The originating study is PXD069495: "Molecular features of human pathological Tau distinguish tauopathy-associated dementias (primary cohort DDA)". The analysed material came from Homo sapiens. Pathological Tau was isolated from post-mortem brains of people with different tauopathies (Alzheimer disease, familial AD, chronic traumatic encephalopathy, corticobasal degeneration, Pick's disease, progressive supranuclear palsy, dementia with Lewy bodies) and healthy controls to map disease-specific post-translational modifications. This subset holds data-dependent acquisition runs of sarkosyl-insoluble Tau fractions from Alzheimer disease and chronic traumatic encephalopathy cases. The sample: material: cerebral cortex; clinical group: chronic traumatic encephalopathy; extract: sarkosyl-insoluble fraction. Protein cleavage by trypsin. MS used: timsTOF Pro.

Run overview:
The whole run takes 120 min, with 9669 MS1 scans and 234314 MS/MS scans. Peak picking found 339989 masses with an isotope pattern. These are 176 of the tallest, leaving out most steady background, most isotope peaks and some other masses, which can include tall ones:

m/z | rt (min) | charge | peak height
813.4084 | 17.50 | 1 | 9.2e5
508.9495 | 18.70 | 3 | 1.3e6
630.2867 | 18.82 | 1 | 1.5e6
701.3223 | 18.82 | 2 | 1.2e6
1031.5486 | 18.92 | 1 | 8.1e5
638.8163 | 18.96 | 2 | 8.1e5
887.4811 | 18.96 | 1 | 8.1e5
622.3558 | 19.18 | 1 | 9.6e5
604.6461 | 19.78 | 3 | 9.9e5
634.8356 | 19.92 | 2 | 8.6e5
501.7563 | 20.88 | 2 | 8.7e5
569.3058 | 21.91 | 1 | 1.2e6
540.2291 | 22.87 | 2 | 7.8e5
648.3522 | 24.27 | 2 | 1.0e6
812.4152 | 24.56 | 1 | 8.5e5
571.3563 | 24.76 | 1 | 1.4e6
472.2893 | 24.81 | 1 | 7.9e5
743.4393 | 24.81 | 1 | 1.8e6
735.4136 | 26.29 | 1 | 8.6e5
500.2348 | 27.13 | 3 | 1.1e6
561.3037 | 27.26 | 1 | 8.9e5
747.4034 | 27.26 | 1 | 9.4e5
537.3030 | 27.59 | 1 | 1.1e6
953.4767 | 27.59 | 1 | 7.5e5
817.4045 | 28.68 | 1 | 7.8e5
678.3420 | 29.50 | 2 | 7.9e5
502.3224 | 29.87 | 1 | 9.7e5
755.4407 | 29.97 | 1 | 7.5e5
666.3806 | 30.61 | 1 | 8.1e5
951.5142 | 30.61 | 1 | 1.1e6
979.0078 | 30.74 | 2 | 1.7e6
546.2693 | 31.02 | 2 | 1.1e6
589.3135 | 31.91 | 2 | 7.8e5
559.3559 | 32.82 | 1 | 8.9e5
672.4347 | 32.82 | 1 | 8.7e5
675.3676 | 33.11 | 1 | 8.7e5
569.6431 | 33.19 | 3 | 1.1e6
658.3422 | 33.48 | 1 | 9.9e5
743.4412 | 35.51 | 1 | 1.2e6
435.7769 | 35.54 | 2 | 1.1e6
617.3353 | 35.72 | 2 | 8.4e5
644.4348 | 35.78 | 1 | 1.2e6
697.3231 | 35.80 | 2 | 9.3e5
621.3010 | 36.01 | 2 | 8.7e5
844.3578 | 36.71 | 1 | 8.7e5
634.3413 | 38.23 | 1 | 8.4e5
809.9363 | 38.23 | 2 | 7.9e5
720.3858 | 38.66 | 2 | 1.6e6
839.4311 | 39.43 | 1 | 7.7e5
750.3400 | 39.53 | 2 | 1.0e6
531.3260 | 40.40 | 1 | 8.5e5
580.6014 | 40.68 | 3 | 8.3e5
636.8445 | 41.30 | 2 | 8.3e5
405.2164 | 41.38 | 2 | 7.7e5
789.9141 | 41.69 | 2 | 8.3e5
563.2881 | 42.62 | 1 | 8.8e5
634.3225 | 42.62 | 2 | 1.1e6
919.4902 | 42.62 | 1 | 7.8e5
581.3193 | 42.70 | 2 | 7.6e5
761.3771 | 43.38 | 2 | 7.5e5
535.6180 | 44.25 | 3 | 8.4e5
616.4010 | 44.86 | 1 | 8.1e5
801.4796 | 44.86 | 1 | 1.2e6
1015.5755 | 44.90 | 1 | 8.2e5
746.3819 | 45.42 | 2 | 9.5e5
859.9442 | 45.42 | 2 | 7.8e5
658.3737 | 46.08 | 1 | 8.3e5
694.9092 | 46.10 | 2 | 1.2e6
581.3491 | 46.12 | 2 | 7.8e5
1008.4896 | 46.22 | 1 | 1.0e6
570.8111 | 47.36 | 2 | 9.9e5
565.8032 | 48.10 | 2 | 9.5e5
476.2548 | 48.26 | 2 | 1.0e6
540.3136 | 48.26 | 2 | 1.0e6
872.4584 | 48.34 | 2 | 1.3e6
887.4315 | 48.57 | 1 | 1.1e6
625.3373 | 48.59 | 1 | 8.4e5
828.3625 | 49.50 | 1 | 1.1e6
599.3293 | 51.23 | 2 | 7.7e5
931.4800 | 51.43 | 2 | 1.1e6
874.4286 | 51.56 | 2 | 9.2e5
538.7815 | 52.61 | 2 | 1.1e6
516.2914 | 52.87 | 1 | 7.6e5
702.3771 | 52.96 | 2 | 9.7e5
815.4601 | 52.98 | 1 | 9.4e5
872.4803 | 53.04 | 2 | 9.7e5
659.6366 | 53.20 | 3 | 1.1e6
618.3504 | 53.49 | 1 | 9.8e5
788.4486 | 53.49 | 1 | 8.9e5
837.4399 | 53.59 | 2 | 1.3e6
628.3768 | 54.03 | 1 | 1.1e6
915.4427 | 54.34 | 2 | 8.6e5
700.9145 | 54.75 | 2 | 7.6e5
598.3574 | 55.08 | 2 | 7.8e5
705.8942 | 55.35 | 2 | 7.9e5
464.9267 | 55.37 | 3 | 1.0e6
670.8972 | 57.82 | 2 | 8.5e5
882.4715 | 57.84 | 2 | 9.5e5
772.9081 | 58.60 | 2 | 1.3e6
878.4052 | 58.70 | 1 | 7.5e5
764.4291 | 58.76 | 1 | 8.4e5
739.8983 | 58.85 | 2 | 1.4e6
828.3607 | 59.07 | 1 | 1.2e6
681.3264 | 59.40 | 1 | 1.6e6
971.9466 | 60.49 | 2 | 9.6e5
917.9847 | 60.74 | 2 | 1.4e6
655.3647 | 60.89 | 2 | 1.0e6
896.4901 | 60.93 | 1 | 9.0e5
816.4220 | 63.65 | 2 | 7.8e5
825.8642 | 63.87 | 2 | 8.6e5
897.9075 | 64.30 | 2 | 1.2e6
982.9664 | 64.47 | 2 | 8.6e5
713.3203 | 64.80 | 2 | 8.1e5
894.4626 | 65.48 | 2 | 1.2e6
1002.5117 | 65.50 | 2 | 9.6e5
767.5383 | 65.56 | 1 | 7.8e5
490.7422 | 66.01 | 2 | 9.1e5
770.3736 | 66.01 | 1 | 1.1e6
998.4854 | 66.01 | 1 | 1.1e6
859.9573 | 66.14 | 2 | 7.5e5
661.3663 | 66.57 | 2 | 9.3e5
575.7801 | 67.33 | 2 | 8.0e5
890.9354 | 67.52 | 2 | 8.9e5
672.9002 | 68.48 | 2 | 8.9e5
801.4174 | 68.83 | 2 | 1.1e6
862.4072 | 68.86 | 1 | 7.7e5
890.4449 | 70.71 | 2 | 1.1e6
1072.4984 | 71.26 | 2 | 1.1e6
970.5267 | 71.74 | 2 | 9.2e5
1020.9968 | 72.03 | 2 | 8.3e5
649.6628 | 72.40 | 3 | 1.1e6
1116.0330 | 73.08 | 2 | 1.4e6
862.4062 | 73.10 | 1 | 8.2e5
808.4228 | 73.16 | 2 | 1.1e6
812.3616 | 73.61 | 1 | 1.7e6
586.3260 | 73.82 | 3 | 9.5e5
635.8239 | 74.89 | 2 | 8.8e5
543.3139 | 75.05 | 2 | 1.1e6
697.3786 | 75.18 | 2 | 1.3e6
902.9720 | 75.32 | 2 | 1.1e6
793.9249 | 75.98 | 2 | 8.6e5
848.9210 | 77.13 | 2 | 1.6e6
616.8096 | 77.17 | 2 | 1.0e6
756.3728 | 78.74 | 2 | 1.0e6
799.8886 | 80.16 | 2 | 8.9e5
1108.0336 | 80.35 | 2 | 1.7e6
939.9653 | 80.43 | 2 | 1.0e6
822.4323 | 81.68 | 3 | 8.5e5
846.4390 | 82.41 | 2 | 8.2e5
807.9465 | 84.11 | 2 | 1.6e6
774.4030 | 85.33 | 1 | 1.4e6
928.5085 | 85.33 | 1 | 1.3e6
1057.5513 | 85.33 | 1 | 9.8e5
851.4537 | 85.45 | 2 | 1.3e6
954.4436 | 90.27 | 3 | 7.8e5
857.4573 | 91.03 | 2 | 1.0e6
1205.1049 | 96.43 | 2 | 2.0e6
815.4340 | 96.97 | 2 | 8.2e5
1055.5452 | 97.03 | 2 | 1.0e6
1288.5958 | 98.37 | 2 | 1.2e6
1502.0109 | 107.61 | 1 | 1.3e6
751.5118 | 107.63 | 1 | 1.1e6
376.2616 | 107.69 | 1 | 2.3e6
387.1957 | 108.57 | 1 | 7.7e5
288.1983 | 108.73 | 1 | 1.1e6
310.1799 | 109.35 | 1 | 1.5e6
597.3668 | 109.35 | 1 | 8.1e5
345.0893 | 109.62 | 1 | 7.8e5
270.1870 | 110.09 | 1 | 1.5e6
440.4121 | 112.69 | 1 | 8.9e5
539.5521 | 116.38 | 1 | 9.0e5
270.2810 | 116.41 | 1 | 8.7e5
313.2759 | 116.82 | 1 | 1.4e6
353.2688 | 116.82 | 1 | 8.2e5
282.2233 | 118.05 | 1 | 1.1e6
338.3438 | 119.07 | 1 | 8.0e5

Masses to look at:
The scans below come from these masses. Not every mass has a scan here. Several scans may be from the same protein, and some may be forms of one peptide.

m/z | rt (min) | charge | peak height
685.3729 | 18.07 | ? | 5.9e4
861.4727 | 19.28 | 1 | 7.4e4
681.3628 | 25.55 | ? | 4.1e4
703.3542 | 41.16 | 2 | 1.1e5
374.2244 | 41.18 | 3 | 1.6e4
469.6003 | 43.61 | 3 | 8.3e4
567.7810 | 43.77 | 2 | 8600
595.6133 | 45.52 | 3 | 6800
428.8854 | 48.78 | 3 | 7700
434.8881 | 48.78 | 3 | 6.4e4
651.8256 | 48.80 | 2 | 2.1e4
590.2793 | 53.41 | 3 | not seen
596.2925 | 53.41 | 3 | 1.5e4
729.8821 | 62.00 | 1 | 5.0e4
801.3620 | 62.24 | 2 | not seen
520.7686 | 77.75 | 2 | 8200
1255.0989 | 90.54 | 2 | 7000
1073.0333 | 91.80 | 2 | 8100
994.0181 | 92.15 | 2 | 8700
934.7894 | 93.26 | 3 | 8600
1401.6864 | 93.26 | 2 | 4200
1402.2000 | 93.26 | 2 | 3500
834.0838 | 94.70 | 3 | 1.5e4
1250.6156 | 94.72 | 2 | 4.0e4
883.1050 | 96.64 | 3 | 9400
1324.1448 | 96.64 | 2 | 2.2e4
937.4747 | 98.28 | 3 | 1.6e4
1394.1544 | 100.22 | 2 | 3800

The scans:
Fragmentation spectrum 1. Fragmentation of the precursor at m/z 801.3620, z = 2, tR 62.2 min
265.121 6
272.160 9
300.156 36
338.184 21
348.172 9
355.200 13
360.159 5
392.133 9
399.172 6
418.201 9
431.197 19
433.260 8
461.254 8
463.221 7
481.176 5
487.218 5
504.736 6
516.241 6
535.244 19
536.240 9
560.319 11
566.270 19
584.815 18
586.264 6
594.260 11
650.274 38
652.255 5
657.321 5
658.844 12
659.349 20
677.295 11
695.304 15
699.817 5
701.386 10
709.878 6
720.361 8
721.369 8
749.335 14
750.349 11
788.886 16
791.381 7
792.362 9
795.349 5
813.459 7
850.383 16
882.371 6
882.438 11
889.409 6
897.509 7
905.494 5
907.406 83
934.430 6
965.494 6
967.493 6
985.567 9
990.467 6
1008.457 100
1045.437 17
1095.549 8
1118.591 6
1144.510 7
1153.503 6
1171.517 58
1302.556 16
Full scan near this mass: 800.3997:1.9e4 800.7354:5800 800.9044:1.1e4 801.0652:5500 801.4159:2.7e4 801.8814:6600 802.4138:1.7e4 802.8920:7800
Explained peaks:
535.244,y3 +C[Propionamide]WR
650.274,y4 +D
749.335,y5 +V
850.383,y6 +T
907.406,y7 +G
1008.457,y8 +T
504.736,y8++
1171.517,y9 +Y
586.264,y9++
1302.556,y10 +M
300.156,b3 +ADI
431.197,b4 +M
594.260,b5 +Y
695.304,b6 +T
889.409,y7-H2O
1153.503,y9-H2O
699.817,y11-NH3++
677.295,b6-H2O
934.430,b9-H2O
272.160,a3
792.362,precursor-H2O++
360.159,internal DIM
Call: ADIMYTGTVDC[Propionamide]WR [very high]
From: ADP/ATP translocase 1 (SLC25A4, P12235) (or a close relative)

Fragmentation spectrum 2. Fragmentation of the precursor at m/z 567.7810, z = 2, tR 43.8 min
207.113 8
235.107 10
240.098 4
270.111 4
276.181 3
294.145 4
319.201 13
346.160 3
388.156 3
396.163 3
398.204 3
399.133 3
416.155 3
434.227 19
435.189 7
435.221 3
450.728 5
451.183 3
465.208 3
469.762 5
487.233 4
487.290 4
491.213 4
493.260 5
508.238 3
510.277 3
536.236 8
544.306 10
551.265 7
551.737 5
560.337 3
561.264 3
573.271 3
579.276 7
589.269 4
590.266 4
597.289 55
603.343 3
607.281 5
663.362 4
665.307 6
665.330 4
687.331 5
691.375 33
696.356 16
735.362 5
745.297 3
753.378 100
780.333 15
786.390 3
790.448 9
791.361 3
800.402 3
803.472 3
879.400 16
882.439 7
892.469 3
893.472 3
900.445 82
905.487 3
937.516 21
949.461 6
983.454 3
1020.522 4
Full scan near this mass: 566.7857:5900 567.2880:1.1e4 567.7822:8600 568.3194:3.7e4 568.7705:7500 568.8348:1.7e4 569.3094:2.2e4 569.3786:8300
Explained peaks:
319.201,y3 +TAK
434.227,y4 +D
597.289,y5 +Y
696.356,y6 +V
753.378,y7 +G
900.445,y8 +F
450.728,y8++
235.107,b2 +AY
579.276,y5-H2O
735.362,y7-H2O
882.439,y8-H2O
207.113,a2
435.189,internal GVYD
451.183,internal YDTA
Call: AYFGVYDTAK [very high]
From: ADP/ATP translocase 1 (SLC25A4, P12235) (or a close relative)

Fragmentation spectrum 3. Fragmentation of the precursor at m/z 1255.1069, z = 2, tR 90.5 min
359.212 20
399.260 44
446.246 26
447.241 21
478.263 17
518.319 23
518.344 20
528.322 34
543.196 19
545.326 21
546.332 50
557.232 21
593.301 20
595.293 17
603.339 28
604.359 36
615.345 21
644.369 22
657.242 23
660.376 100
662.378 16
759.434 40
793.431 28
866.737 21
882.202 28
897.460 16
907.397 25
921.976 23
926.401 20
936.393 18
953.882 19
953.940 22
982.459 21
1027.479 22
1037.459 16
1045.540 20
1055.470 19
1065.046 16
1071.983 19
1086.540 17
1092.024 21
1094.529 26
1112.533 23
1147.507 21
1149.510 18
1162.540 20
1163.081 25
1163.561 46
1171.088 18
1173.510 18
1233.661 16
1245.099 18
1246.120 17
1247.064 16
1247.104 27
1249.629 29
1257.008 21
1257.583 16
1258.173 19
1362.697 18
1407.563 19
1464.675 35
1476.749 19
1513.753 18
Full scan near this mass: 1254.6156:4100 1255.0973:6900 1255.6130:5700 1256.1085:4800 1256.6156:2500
Explained peaks: -
Call: no reliable match

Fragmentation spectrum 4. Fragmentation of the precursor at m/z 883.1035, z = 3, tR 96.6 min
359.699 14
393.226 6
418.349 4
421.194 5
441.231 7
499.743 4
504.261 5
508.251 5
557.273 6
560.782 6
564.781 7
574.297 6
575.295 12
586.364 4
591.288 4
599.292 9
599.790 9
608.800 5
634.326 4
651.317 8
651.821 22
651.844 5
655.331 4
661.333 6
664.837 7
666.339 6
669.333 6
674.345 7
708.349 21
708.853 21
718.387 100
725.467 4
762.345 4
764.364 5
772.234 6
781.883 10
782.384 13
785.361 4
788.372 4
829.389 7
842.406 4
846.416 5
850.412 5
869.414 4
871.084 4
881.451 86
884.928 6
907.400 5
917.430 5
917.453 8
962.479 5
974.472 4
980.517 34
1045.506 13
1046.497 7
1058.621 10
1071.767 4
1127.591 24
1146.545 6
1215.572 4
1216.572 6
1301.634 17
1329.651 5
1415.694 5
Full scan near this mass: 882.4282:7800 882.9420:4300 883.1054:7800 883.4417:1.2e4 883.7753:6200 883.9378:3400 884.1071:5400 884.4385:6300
Explained peaks:
393.226,y3 +FAR
508.251,y4 +D
718.387,y6 +PL
359.699,y6++
881.451,y7 +Y
441.231,y7++
980.517,y8 +V
1127.591,y9 +F
1301.634,y10 +C[Propionamide]
651.317,y10++
574.297,b6
661.333,b7 +S
846.416,b10 +GGA
917.453,b11 +A
974.472,b12 +G
1045.506,b13 +A
1146.545,b14 +T
557.273,b6-NH3
829.389,b10-NH3
1215.572,b15-H2O
1216.572,b15-NH3
1329.651,b16-NH3
421.194,internal C[Propionamide]FV
Call: FAGNLASGGAAGATSLC[Propionamide]FVYPLDFAR [very high]
From: ADP/ATP translocase 1 (SLC25A4, P12235) (or a close relative)

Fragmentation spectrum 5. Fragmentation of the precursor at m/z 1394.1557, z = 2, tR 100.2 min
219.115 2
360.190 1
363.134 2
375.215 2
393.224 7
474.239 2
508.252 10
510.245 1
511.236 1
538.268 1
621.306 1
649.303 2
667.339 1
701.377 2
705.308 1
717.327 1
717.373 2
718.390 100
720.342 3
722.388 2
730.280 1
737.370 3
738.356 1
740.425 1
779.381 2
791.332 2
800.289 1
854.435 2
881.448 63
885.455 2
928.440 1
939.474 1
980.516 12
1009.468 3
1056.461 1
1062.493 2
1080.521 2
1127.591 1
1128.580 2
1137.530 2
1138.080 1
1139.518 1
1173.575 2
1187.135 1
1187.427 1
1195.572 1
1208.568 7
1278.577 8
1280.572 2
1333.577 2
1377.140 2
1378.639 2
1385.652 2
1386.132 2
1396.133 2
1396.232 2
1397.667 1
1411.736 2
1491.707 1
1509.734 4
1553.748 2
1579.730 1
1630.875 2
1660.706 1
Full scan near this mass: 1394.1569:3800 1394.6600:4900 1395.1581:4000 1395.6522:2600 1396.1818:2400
Explained peaks:
393.224,y3 +FAR
508.252,y4 +D
718.390,y6 +PL
881.448,y7 +Y
980.516,y8 +V
1127.591,y9 +F
1278.577,y10 +C[Trioxidation]
1579.730,y13 +TSL
737.370,b7
1009.468,b11
1080.521,b12 +A
1137.530,b13 +G
1208.568,b14 +A
1509.734,b17 +TSL
1660.706,b18 +C[Trioxidation]
375.215,y3-H2O
649.303,b6-NH3
720.342,b7-NH3
1062.493,b12-H2O
1378.639,b16-H2O
1491.707,b17-H2O
1385.652,precursor-NH3++
360.190,internal VYP
Call: YFAGNLASGGAAGATSLC[Trioxidation]FVYPLDFAR [low]
From: ADP/ATP translocase 1 (SLC25A4, P12235) (or a close relative), if the peptide is right

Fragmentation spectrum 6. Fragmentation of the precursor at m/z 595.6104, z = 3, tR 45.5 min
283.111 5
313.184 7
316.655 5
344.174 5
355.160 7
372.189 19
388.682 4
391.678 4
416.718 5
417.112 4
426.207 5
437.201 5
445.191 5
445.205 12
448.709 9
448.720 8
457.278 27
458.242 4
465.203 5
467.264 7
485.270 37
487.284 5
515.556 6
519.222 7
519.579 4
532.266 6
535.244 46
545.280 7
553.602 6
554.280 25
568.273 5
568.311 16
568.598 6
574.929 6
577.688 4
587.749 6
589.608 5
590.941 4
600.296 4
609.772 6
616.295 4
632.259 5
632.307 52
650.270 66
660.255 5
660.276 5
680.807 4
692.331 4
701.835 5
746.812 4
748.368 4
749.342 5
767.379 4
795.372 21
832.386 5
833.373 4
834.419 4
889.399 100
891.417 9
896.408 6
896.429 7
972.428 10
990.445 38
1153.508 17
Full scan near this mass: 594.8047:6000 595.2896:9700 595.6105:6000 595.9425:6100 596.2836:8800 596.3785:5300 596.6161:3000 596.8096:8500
Relative to scan 1, this peptide measures about 183.10 Da heavier. Shared peaks include that scan's y3, y4 and y5.
Explained peaks:
535.244,y3 +C[Propionamide]WR
650.270,y4 +D
749.342,y5 +V
832.386,y6 +T[Dehydrated]
889.399,y7 +G
445.205,y7++
990.445,y8 +T
1153.508,y9 +Y
372.189,b4
485.270,b5 +I
632.307,b6 +M[Oxidation]
316.655,b6++
795.372,b7 +Y
896.408,b8 +T
448.709,b8++
568.273,b11++ +GT[Dehydrated]V
344.174,y2-NH3
632.259,y4-H2O
972.428,y8-H2O
355.160,b4-NH3
467.264,b5-H2O
568.311,b6-CH4SO
457.278,a5
767.379,a7
589.608,precursor-H2O+++
Call: KGADIM[Oxidation]YTGT[Dehydrated]VDC[Propionamide]WR [high]
From: ADP/ATP translocase 1 (SLC25A4, P12235) (or a close relative)

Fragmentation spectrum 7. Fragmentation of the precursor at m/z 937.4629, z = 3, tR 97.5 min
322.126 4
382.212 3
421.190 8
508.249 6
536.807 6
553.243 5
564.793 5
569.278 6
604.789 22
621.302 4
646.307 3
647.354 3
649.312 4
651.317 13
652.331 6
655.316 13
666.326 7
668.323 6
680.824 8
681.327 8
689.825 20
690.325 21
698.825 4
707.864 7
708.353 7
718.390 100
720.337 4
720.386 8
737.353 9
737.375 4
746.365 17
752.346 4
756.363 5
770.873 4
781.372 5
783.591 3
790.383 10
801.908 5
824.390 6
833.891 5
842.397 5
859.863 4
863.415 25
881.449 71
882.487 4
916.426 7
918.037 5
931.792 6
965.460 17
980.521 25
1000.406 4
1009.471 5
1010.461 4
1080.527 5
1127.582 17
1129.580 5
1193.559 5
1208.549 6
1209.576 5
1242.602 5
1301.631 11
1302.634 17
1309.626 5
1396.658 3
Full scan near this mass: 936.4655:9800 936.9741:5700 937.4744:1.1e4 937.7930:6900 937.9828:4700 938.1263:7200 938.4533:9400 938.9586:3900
Against scan 4, this peptide measures about 163.08 Da heavier. Recurring here: scan 4's y4, y6, y7, y8, y9, y10 and y10++. Moved by the same mass: scan 4's b10 to 1009.471 (b11 here), b11 to 1080.527 (b12 here), b14 to 1309.626 (b15 here).
Explained peaks:
508.249,y4
718.390,y6 +PL
881.449,y7 +Y
980.521,y8 +V
1127.582,y9 +F
1301.631,y10 +C[Propionamide]
651.317,y10++
707.864,y11++ +L
801.908,y13++ +TS
1129.580,y22++
553.243,b5
666.326,b6 +L
737.353,b7 +A
824.390,b8 +S
1009.471,b11 +GGA
1080.527,b12 +A
1208.549,b14 +GA
1309.626,b15 +T
1396.658,b16 +S
421.190,b4-H2O
720.337,b7-NH3
863.415,b9-H2O
931.792,precursor-NH3+++
1302.634,y10 M+1
Call: YFAGNLASGGAAGATSLC[Propionamide]FVYPLDFAR [very high]
From: ADP/ATP translocase 1 (SLC25A4, P12235) (or a close relative)

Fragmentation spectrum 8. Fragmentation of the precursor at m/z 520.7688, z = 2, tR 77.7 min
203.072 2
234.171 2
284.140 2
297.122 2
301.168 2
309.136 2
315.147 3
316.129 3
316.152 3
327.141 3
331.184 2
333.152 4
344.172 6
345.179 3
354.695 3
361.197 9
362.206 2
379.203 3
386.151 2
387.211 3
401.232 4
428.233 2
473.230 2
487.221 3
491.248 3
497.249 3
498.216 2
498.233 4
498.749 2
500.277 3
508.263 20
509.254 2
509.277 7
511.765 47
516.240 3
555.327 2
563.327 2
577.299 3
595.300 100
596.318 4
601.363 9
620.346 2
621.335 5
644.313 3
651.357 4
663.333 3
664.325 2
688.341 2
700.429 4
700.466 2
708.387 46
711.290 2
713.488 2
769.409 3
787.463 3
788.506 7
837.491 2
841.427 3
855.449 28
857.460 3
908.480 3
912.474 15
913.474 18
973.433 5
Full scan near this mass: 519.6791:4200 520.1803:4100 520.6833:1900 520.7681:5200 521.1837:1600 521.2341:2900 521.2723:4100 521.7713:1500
Explained peaks:
361.197,y2 +WR
508.263,y3 +F
595.300,y4 +S
708.387,y5 +L
354.695,y5++
855.449,y6 +F
428.233,y6++
912.474,y7 +G
333.152,b3 +QGF
344.172,y2-NH3
491.248,y3-NH3
577.299,y4-H2O
315.147,b3-H2O
316.129,b3-NH3
516.240,b5-NH3
511.765,precursor-H2O++
Call: QGFLSFWR [very high]
From: ADP/ATP translocase 1 (SLC25A4, P12235)

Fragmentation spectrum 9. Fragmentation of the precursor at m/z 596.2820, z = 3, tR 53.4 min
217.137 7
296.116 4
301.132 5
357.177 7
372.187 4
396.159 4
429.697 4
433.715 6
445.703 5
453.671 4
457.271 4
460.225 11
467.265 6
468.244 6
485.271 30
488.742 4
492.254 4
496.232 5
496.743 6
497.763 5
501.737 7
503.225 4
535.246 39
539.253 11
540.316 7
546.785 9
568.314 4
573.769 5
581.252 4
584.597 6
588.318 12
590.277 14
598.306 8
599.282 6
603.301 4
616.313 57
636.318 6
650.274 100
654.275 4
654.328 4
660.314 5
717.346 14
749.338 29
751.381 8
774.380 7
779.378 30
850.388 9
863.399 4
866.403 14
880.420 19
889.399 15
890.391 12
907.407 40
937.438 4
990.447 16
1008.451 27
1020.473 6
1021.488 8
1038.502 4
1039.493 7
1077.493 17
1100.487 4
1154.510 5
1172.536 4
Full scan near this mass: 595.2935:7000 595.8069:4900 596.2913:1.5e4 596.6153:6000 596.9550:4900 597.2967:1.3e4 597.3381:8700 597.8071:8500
Against scan 1, this peptide measures about 185.11 Da heavier. Shared peaks include that scan's y3, y4, y5, y6, y7 and y8. Moved by the same mass: that scan's b3 to 485.271 (b5 here), b4 to 616.313 (b6 here), b5 to 779.378 (b7 here), b6 to 880.420 (b8 here).
Explained peaks:
535.246,y3 +C[Propionamide]WR
650.274,y4 +D
749.338,y5 +V
850.388,y6 +T
907.407,y7 +G
1008.451,y8 +T
372.187,b4
485.271,b5 +I
616.313,b6 +M
779.378,b7 +Y
880.420,b8 +T
937.438,b9 +G
1038.502,b10 +T
889.399,y7-H2O
890.391,y7-NH3
990.447,y8-H2O
467.265,b5-H2O
468.244,b5-NH3
598.306,b6-H2O
599.282,b6-NH3
863.399,b8-NH3
460.225,b9-H2O++
1020.473,b10-H2O
588.318,a6
751.381,a7
590.277,precursor-H2O+++
357.177,internal GADI
396.159,internal MYT
Call: KGADIMYTGTVDC[Propionamide]WR [very high]
From: ADP/ATP translocase 1 (SLC25A4, P12235) (or a close relative)

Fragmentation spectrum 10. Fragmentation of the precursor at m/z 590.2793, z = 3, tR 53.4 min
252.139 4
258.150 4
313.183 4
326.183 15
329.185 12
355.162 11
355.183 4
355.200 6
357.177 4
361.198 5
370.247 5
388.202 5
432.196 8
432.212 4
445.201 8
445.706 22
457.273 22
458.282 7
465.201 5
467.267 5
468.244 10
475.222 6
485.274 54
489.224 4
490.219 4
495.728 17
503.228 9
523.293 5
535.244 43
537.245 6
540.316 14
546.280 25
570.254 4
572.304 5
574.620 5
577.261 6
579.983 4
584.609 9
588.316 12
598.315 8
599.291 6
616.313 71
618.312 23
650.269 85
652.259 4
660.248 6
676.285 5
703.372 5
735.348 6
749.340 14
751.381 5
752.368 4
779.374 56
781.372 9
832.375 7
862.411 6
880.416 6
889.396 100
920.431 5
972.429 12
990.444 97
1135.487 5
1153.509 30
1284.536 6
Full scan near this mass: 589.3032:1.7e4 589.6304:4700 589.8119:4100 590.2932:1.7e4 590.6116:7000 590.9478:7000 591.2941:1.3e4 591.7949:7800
Relative to scan 6, the neutral mass is about 15.99 Da lighter. Shared peaks include scan 6's y3, y4, y5, y6, y7, y7++, y8 and y9. Shifted by that mass: that scan's b6 to 616.313, b7 to 779.374, b8 to 880.416.
Explained peaks:
361.198,y2 +WR
535.244,y3 +C[Propionamide]
650.269,y4 +D
749.340,y5 +V
832.375,y6 +T[Dehydrated]
889.396,y7 +G
445.201,y7++
990.444,y8 +T
495.728,y8++
1153.509,y9 +Y
577.261,y9++
1284.536,y10 +M
485.274,b5
616.313,b6 +M
779.374,b7 +Y
880.416,b8 +T
972.429,y8-H2O
1135.487,y9-H2O
355.162,b4-NH3
467.267,b5-H2O
468.244,b5-NH3
599.291,b6-NH3
862.411,b8-H2O
432.196,b8-NH3++
457.273,a5
588.316,a6
751.381,a7
357.177,internal GADI
Call: KGADIMYTGT[Dehydrated]VDC[Propionamide]WR [high]
From: ADP/ATP translocase 1 (SLC25A4, P12235) (or a close relative)

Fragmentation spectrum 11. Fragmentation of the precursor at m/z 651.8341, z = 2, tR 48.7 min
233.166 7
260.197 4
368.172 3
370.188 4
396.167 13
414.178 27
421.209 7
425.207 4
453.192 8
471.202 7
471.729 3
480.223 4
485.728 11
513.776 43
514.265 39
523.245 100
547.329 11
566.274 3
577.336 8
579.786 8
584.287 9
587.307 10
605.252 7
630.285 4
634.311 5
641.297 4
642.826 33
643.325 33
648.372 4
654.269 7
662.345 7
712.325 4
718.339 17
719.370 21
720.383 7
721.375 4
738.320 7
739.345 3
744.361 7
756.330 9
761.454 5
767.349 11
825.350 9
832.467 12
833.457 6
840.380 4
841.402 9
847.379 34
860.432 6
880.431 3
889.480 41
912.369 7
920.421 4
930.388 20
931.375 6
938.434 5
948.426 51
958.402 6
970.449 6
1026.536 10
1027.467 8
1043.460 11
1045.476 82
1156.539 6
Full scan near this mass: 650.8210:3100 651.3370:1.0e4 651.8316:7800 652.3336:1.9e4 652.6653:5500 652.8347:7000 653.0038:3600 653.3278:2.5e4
Explained peaks:
260.197,y2 +IK
547.329,y4 +C[Propionamide]I
662.345,y5 +D
719.370,y6 +G
832.467,y7 +L
889.480,y8 +G
1026.536,y9 +H
513.776,y9++
587.307,y10++ +F
414.178,b3 +EFH
471.202,b4 +G
584.287,b5 +L
641.297,b6 +G
756.330,b7 +D
930.388,b8 +C[Propionamide]
1043.460,b9 +I
1156.539,b10 +I
396.167,b3-H2O
453.192,b4-H2O
566.274,b5-H2O
738.320,b7-H2O
912.369,b8-H2O
642.826,precursor-H2O++
643.325,precursor-NH3++
Call: EFHGLGDC[Propionamide]IIK [very high]
From: ADP/ATP translocase 1 (SLC25A4, P12235)

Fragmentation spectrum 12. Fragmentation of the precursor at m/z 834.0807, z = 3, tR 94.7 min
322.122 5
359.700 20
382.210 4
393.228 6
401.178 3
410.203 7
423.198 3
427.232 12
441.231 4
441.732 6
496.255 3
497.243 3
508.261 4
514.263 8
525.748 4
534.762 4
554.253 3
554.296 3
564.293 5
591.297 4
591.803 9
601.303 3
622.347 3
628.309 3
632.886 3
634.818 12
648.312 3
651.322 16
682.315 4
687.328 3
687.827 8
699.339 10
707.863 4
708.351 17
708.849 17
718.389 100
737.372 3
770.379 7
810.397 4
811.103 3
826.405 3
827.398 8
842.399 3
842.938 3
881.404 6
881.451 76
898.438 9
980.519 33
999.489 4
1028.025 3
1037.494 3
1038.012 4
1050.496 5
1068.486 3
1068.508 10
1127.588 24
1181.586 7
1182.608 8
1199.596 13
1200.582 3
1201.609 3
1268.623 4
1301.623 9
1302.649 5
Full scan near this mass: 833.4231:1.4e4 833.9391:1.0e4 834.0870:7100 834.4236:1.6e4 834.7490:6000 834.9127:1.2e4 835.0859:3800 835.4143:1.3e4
Compared with scan 4, the neutral mass is about 147.07 Da lighter. Recurring here: that scan's y6, y6++, y7, y7++, y8, y9, y10 and y10++. Moved by the same mass: scan 4's b6 to 427.232 (b5 here), b7 to 514.263 (b6 here), b10 to 699.339 (b9 here), b11 to 770.379 (b10 here), b12 to 827.398 (b11 here).
Explained peaks:
393.228,y3 +FAR
508.261,y4 +D
718.389,y6 +PL
359.700,y6++
881.451,y7 +Y
441.231,y7++
980.519,y8 +V
1127.588,y9 +F
564.293,y9++
1301.623,y10 +C[Propionamide]
651.322,y10++
707.863,y11++ +L
1037.494,y20++
810.397,y24+++
427.232,b5
514.263,b6 +S
628.309,b8 +GG
699.339,b9 +A
770.379,b10 +A
827.398,b11 +G
898.438,b12 +A
999.489,b13 +T
1199.596,b15 +SL
410.203,b5-NH3
496.255,b6-H2O
497.243,b6-NH3
554.253,b7-NH3
682.315,b9-NH3
881.404,b12-NH3
1068.508,b14-H2O
1181.586,b15-H2O
322.122,internal C[Propionamide]F
Call: AGNLASGGAAGATSLC[Propionamide]FVYPLDFAR [very high]
From: ADP/ATP translocase 1 (SLC25A4, P12235) (or a close relative)

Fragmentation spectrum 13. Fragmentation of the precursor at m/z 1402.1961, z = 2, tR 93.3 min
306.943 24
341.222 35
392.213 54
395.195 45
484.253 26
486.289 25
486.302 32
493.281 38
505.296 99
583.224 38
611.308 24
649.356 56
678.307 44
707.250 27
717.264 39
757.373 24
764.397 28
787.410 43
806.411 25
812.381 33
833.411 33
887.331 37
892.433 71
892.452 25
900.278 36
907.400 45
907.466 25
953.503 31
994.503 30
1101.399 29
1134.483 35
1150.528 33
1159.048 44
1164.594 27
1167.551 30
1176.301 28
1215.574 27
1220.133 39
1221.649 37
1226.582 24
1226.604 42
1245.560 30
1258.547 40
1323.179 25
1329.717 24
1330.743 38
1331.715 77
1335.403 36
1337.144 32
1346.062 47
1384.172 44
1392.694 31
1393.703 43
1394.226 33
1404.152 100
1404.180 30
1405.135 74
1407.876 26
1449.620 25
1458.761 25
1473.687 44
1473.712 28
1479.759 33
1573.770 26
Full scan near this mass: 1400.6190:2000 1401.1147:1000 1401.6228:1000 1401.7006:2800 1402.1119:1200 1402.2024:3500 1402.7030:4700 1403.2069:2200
Explained peaks:
392.213,y4
505.296,y5 +I
907.466,y9
994.503,y10 +S
1473.712,y15
1159.048,y22++
486.289,b5
649.356,b6 +Y
764.397,b7 +D
892.433,b8 +Q
1329.717,b12
1150.528,y22-NH3++
1458.761,b13-H2O
1392.694,precursor-H2O++
Call: SATLLYDQPLQVFTGSSSSSDLISGTK with an M+1 precursor [low]
From: Erbin (ERBIN, Q96RT1), if the peptide is right

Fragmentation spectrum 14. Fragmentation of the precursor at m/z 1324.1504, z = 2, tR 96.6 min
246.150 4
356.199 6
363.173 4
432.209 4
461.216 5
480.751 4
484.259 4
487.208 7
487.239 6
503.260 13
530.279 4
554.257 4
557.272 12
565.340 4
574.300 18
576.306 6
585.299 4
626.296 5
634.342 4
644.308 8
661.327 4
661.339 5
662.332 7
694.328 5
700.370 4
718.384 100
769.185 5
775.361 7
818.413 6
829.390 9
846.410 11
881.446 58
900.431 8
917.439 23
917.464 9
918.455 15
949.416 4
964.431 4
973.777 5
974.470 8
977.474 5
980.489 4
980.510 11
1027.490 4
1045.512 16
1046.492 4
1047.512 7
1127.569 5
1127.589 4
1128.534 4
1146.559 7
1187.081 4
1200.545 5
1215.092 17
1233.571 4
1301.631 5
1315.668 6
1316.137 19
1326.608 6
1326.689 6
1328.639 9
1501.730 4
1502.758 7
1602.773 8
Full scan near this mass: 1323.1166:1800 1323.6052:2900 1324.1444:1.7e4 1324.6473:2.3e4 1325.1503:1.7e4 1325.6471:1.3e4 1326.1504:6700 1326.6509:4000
Same neutral mass as scan 4, at another charge and at about the same time. The peaks in common include scan 4's b12, b13, b14, y6, y7, y8, y9 and y10.
Explained peaks:
246.150,y2 +AR
718.384,y6
881.446,y7 +Y
980.510,y8 +V
1127.589,y9 +F
1301.631,y10 +C[Propionamide]
1501.730,y12 +SL
1602.773,y13 +T
1215.092,y24++
503.260,b5
574.300,b6 +A
661.327,b7 +S
775.361,b9 +GG
846.410,b10 +A
917.439,b11 +A
974.470,b12 +G
1045.512,b13 +A
1146.559,b14 +T
1233.571,b15 +S
700.370,y6-H2O
557.272,b6-NH3
644.308,b7-NH3
829.390,b10-NH3
900.431,b11-NH3
1027.490,b13-H2O
1128.534,b14-H2O
1328.639,b16-H2O
818.413,a10
Call: FAGNLASGGAAGATSLC[Propionamide]FVYPLDFAR [very high]
From: ADP/ATP translocase 1 (SLC25A4, P12235) (or a close relative)

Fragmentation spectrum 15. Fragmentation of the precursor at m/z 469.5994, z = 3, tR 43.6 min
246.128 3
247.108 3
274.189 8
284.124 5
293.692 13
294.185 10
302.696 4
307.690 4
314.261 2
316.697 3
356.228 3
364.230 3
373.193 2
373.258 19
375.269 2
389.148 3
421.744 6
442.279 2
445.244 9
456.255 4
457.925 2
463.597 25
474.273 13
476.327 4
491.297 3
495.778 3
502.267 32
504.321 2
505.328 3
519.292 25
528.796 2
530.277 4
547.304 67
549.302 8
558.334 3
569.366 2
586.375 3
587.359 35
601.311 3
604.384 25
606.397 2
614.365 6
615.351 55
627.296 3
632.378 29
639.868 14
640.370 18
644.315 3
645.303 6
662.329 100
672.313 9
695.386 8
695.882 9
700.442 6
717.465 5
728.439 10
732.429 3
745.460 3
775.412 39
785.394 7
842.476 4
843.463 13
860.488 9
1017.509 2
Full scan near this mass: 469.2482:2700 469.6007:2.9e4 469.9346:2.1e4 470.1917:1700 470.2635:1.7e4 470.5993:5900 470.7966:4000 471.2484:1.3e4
Explained peaks:
274.189,y2 +VR
373.258,y3 +V
547.304,y4 +C[Propionamide]
662.329,y5 +D
775.412,y6 +I
558.334,y9++ +K[Trimethyl]GI
639.868,y10++ +Y
519.292,b4
632.378,b5 +I
316.697,b5++
745.460,b6 +I
860.488,b7 +D
356.228,y3-NH3
530.277,y4-NH3
644.315,y5-H2O
645.303,y5-NH3
445.244,b3-NH3
502.267,b4-NH3
614.365,b5-H2O
615.351,b5-NH3
307.690,b5-H2O++
728.439,b6-NH3
364.230,b6-H2O++
842.476,b7-H2O
843.463,b7-NH3
421.744,b7-H2O++
1017.509,b8-NH3
491.297,a4
604.384,a5
717.465,a6
463.597,precursor-H2O+++
373.193,internal C[Propionamide]VV
389.148,internal DC[Propionamide]V
504.321,internal YK[Trimethyl]GI
640.370,y10++ M+1
Call: QYK[Trimethyl]GIIDC[Propionamide]VVR [high]
From: ADP/ATP translocase 1 (SLC25A4, P12235) (or a close relative)

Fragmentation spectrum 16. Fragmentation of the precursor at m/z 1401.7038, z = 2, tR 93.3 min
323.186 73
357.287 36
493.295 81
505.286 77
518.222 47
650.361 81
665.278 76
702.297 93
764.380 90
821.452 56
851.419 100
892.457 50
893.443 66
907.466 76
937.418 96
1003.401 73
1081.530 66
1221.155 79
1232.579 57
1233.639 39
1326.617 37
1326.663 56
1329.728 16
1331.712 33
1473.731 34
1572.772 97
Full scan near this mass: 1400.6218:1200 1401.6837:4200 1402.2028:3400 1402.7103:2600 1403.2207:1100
Explained peaks:
907.466,y9
1081.530,y11 +SS
1326.617,y14 +TGS
1473.731,y15 +F
1572.772,y16 +V
764.380,b7
892.457,b8 +Q
1329.728,b12
Call: SATLLYDQPLQVFTGSSSSSDLISGTK [high]
From: Erbin (ERBIN, Q96RT1)

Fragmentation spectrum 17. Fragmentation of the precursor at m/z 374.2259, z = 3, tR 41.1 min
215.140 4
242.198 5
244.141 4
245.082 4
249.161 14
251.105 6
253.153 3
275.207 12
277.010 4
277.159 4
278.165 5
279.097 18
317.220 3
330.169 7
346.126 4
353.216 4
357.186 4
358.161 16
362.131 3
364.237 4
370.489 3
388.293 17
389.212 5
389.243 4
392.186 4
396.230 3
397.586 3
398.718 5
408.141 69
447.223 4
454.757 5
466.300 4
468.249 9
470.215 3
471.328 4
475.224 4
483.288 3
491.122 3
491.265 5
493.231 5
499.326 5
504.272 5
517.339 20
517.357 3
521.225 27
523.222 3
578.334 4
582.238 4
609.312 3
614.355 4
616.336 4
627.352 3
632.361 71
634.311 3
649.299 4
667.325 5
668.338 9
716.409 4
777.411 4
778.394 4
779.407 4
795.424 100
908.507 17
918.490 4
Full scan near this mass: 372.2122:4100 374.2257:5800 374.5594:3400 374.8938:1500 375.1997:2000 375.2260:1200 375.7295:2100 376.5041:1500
Explained peaks:
275.207,y2 +KK
388.293,y3 +I
517.339,y4 +E
632.361,y5 +D
795.424,y6 +Y
908.507,y7 +L
454.757,y7++
499.326,y4-H2O
614.355,y5-H2O
777.411,y6-H2O
778.394,y6-NH3
389.212,y6-H2O++
279.097,internal YD
358.161,internal DEI
408.141,internal YDE
521.225,internal LYDE
Call: LVLYDEIKK [low]; alternatively LVLYDELKK [low]
The I/L forms fit the peaks equally well.
From: ADP/ATP translocase 1 (SLC25A4, P12235) (or a close relative)

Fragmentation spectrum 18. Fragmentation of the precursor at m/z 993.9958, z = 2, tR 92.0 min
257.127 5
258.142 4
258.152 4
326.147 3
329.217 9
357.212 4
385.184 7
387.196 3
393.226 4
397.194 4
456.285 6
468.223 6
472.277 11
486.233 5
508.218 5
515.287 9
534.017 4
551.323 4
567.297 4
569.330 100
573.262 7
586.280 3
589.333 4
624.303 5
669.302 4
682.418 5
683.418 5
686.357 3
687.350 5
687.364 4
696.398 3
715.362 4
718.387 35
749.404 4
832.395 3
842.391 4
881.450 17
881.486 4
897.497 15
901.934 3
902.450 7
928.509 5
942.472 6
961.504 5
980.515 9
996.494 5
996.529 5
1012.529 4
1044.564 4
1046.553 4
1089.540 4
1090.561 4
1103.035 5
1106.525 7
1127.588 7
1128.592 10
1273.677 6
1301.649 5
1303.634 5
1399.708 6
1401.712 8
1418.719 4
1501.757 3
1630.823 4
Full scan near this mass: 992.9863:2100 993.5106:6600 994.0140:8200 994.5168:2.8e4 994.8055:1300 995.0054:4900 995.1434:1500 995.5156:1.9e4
Against scan 12, the neutral mass is about 513.24 Da lighter. The peaks in common include scan 12's y3, y6, y7, y8, y9 and y10. Moved by the same mass: scan 12's b12 to 385.184 (b6 here), b15 to 686.357 (b9 here).
Explained peaks:
393.226,y3 +FAR
718.387,y6 +PLD
881.450,y7 +Y
980.515,y8 +V
1127.588,y9 +F
1301.649,y10 +C[Propionamide]
1501.757,y12 +SL
257.127,b4
385.184,b6 +GA
486.233,b7 +T
573.262,b8 +S
686.357,b9 +L
1106.525,b12 +C[Propionamide]FV
468.223,b7-H2O
842.391,b10-H2O
Call: GGAAGATSLC[Propionamide]FVYPLDFAR [very high]
From: ADP/ATP translocase 1 (SLC25A4, P12235) (or a close relative)

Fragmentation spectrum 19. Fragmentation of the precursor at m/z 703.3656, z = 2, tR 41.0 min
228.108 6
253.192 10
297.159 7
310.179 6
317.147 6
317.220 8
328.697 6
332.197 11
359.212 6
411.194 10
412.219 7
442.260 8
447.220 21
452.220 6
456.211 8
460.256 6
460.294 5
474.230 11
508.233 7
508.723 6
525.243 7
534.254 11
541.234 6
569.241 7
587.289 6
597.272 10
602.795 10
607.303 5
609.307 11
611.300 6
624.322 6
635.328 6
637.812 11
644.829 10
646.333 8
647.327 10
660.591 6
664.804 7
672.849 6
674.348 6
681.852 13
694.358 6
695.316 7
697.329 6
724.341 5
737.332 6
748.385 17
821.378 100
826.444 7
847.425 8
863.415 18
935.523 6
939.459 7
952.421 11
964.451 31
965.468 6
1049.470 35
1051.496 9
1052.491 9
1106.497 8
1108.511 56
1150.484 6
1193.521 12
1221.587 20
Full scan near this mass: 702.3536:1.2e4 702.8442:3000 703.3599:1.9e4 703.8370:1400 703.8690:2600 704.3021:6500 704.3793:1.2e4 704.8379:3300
Explained peaks:
332.197,y3 +GQK
447.220,y4 +N[Deamidated]
534.254,y5 +S
647.327,y6 +L
748.385,y7 +T
863.415,y8 +D
964.451,y9 +T
1051.496,y10 +S
1108.511,y11 +G
1221.587,y12 +L
611.300,y12++
442.260,b5
602.795,y12-NH3++
637.812,y13-H2O++
694.358,precursor-H2O++
1052.491,y10 M+1
Call: LALGSTDTLSN[Deamidated]GQK [high]
From: PH and SEC7 domain-containing protein 1 (PSD, A5PKW4)

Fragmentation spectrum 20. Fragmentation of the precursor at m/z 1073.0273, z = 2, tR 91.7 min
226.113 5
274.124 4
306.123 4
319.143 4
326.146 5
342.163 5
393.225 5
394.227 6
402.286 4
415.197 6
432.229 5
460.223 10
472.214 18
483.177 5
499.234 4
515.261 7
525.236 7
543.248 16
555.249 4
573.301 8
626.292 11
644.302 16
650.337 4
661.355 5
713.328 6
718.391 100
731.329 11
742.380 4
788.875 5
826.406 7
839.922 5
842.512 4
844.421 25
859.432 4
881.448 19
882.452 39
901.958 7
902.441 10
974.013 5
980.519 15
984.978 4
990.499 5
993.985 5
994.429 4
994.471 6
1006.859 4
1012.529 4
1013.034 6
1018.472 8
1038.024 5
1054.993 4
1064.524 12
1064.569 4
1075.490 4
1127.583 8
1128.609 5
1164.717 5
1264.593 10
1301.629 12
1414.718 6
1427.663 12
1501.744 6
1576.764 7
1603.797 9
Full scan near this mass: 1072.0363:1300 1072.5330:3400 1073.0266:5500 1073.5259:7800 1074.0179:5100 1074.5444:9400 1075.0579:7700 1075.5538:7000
Against scan 18, the neutral mass is about 158.06 Da heavier. Shared peaks include scan 18's y3, y6, y7, y8, y9, y10 and y12. Shifted by that mass: that scan's b4 to 415.197 (b6 here), b6 to 543.248 (b8 here), b7 to 644.302 (b9 here), b8 to 731.329 (b10 here), b9 to 844.421 (b11 here).
Explained peaks:
393.225,y3 +FAR
718.391,y6 +PLD
881.448,y7 +Y
980.519,y8 +V
1127.583,y9 +F
1301.629,y10 +C[Propionamide]
1414.718,y11 +L
1501.744,y12 +S
993.985,y19++
415.197,b6
472.214,b7 +G
543.248,b8 +A
644.302,b9 +T
731.329,b10 +S
844.421,b11 +L
1018.472,b12 +C[Propionamide]
1264.593,b14 +FV
1427.663,b15 +Y
742.380,y12-H2O++
984.978,y19-H2O++
326.146,b5-H2O
525.236,b8-H2O
626.292,b9-H2O
713.328,b10-H2O
826.406,b11-H2O
1064.524,precursor-NH3++
Call: ASGGAAGATSLC[Propionamide]FVYPLDFAR [very high]
From: ADP/ATP translocase 1 (SLC25A4, P12235) (or a close relative)

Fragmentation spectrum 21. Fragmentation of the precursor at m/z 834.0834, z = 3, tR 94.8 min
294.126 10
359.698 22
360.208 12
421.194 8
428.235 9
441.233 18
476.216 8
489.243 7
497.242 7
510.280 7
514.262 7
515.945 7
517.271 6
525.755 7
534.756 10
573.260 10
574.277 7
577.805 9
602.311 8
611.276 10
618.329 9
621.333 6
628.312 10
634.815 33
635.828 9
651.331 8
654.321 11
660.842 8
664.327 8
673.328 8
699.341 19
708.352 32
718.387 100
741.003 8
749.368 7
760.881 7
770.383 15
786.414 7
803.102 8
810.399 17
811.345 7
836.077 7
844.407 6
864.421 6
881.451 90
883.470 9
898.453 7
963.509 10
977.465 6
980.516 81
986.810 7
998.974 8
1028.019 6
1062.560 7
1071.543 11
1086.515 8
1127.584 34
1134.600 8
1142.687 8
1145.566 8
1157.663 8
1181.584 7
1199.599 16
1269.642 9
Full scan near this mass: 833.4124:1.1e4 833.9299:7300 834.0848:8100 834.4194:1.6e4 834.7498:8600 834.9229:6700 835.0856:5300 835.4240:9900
The same precursor as scan 12 and at about the same time. Shared peaks include that scan's y6, y6++, y7, y7++, y8, y9, y10++ and y24+++.
Explained peaks:
621.333,y5
718.387,y6 +P
359.698,y6++
881.451,y7 +Y
441.233,y7++
980.516,y8 +V
1127.584,y9 +F
651.331,y10++ +C[Propionamide]
810.399,y24+++
514.262,b6
628.312,b8 +GG
699.341,b9 +A
770.383,b10 +A
898.453,b12 +GA
1086.515,b14 +TS
1199.599,b15 +L
864.421,y7-NH3
963.509,y8-NH3
497.242,b6-NH3
611.276,b8-NH3
1181.584,b15-H2O
421.194,internal C[Propionamide]FV
476.216,internal TSLC[Propionamide]
Call: AGNLASGGAAGATSLC[Propionamide]FVYPLDFAR [very high]
From: ADP/ATP translocase 1 (SLC25A4, P12235) (or a close relative)

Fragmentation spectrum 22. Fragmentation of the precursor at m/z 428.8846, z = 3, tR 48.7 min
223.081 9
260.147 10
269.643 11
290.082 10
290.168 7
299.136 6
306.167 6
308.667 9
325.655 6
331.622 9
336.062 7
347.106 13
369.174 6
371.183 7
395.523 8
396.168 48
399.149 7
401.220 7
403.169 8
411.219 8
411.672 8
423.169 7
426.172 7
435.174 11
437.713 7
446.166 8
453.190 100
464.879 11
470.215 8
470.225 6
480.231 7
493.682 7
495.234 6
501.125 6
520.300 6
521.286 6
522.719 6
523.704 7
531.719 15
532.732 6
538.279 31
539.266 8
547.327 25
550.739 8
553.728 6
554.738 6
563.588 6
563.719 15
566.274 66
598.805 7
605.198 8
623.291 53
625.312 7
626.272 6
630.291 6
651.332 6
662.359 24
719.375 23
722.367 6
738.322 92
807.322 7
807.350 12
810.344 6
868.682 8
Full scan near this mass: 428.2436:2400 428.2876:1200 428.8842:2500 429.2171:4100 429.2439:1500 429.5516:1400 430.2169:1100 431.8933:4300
Relative to scan 11, the neutral mass is about 18.02 Da lighter. Shared peaks include that scan's y4, y5 and y6. Moved by the same mass: scan 11's b4 to 453.190, b5 to 566.274, b6 to 623.291, b7 to 738.322.
Explained peaks:
547.327,y4
662.359,y5 +D
719.375,y6 +G
396.168,b3 +[Glu->pyro-Glu]-EFH
453.190,b4 +G
566.274,b5 +L
623.291,b6 +G
738.322,b7 +D
435.174,b4-H2O
538.279,a5
290.082,internal DC[Propionamide]
347.106,internal GDC[Propionamide]
401.220,internal C[Propionamide]II
403.169,internal DC[Propionamide]I
Call: [Glu->pyro-Glu]-EFHGLGDC[Propionamide]IIK [moderate]
From: ADP/ATP translocase 1 (SLC25A4, P12235), if the peptide is right

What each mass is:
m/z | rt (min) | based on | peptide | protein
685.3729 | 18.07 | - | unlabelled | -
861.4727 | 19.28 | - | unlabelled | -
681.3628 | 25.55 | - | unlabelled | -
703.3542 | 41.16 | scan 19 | LALGSTDTLSN[Deamidated]GQK | PSD
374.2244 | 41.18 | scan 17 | LVLYDEIKK (I or L uncertain) | SLC25A4 (or a close relative)
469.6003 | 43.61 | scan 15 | QYK[Trimethyl]GIIDC[Propionamide]VVR | SLC25A4 (or a close relative)
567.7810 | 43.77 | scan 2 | AYFGVYDTAK | SLC25A4 (or a close relative)
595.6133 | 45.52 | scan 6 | KGADIM[Oxidation]YTGT[Dehydrated]VDC[Propionamide]WR | SLC25A4 (or a close relative)
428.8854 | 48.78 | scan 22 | [Glu->pyro-Glu]-EFHGLGDC[Propionamide]IIK (uncertain) | SLC25A4, if the peptide is right
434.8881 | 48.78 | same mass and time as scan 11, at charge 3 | EFHGLGDC[Propionamide]IIK | SLC25A4
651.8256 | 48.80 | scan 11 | EFHGLGDC[Propionamide]IIK | SLC25A4
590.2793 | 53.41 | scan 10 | KGADIMYTGT[Dehydrated]VDC[Propionamide]WR | SLC25A4 (or a close relative)
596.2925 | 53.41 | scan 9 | KGADIMYTGTVDC[Propionamide]WR | SLC25A4 (or a close relative)
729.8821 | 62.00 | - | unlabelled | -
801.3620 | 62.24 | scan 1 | ADIMYTGTVDC[Propionamide]WR | SLC25A4 (or a close relative)
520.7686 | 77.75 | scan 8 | QGFLSFWR | SLC25A4
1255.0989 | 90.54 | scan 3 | unlabelled | -
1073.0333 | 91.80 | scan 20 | ASGGAAGATSLC[Propionamide]FVYPLDFAR | SLC25A4 (or a close relative)
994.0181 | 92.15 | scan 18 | GGAAGATSLC[Propionamide]FVYPLDFAR | SLC25A4 (or a close relative)
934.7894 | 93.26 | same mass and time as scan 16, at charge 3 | SATLLYDQPLQVFTGSSSSSDLISGTK | ERBIN
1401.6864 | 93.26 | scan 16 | SATLLYDQPLQVFTGSSSSSDLISGTK | ERBIN
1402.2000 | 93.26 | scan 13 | SATLLYDQPLQVFTGSSSSSDLISGTK with an M+1 precursor (uncertain) | ERBIN, if the peptide is right
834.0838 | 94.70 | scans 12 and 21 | AGNLASGGAAGATSLC[Propionamide]FVYPLDFAR | SLC25A4 (or a close relative)
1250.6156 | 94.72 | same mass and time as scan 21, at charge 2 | AGNLASGGAAGATSLC[Propionamide]FVYPLDFAR | SLC25A4 (or a close relative)
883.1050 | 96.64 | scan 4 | FAGNLASGGAAGATSLC[Propionamide]FVYPLDFAR | SLC25A4 (or a close relative)
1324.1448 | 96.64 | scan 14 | FAGNLASGGAAGATSLC[Propionamide]FVYPLDFAR | SLC25A4 (or a close relative)
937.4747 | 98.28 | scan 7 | YFAGNLASGGAAGATSLC[Propionamide]FVYPLDFAR | SLC25A4 (or a close relative)
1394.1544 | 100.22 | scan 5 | YFAGNLASGGAAGATSLC[Trioxidation]FVYPLDFAR (only a guess) | SLC25A4 (or a close relative), if the peptide is right

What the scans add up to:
- Scans 1, 2, 4, 6, 7, 8, 9, 10, 11, 12, 14, 15, 17, 18, 20 and 21: 12 peptides of ADP/ATP translocase 1 (SLC25A4, P12235). These scans cover residues 50-60, 65-72, 112-138, 153-163, 190-199, 245-259 and 288-296 of its 298 residues. 10 of the peptides could also come from a close relative. Scans 5 and 22 may belong here too.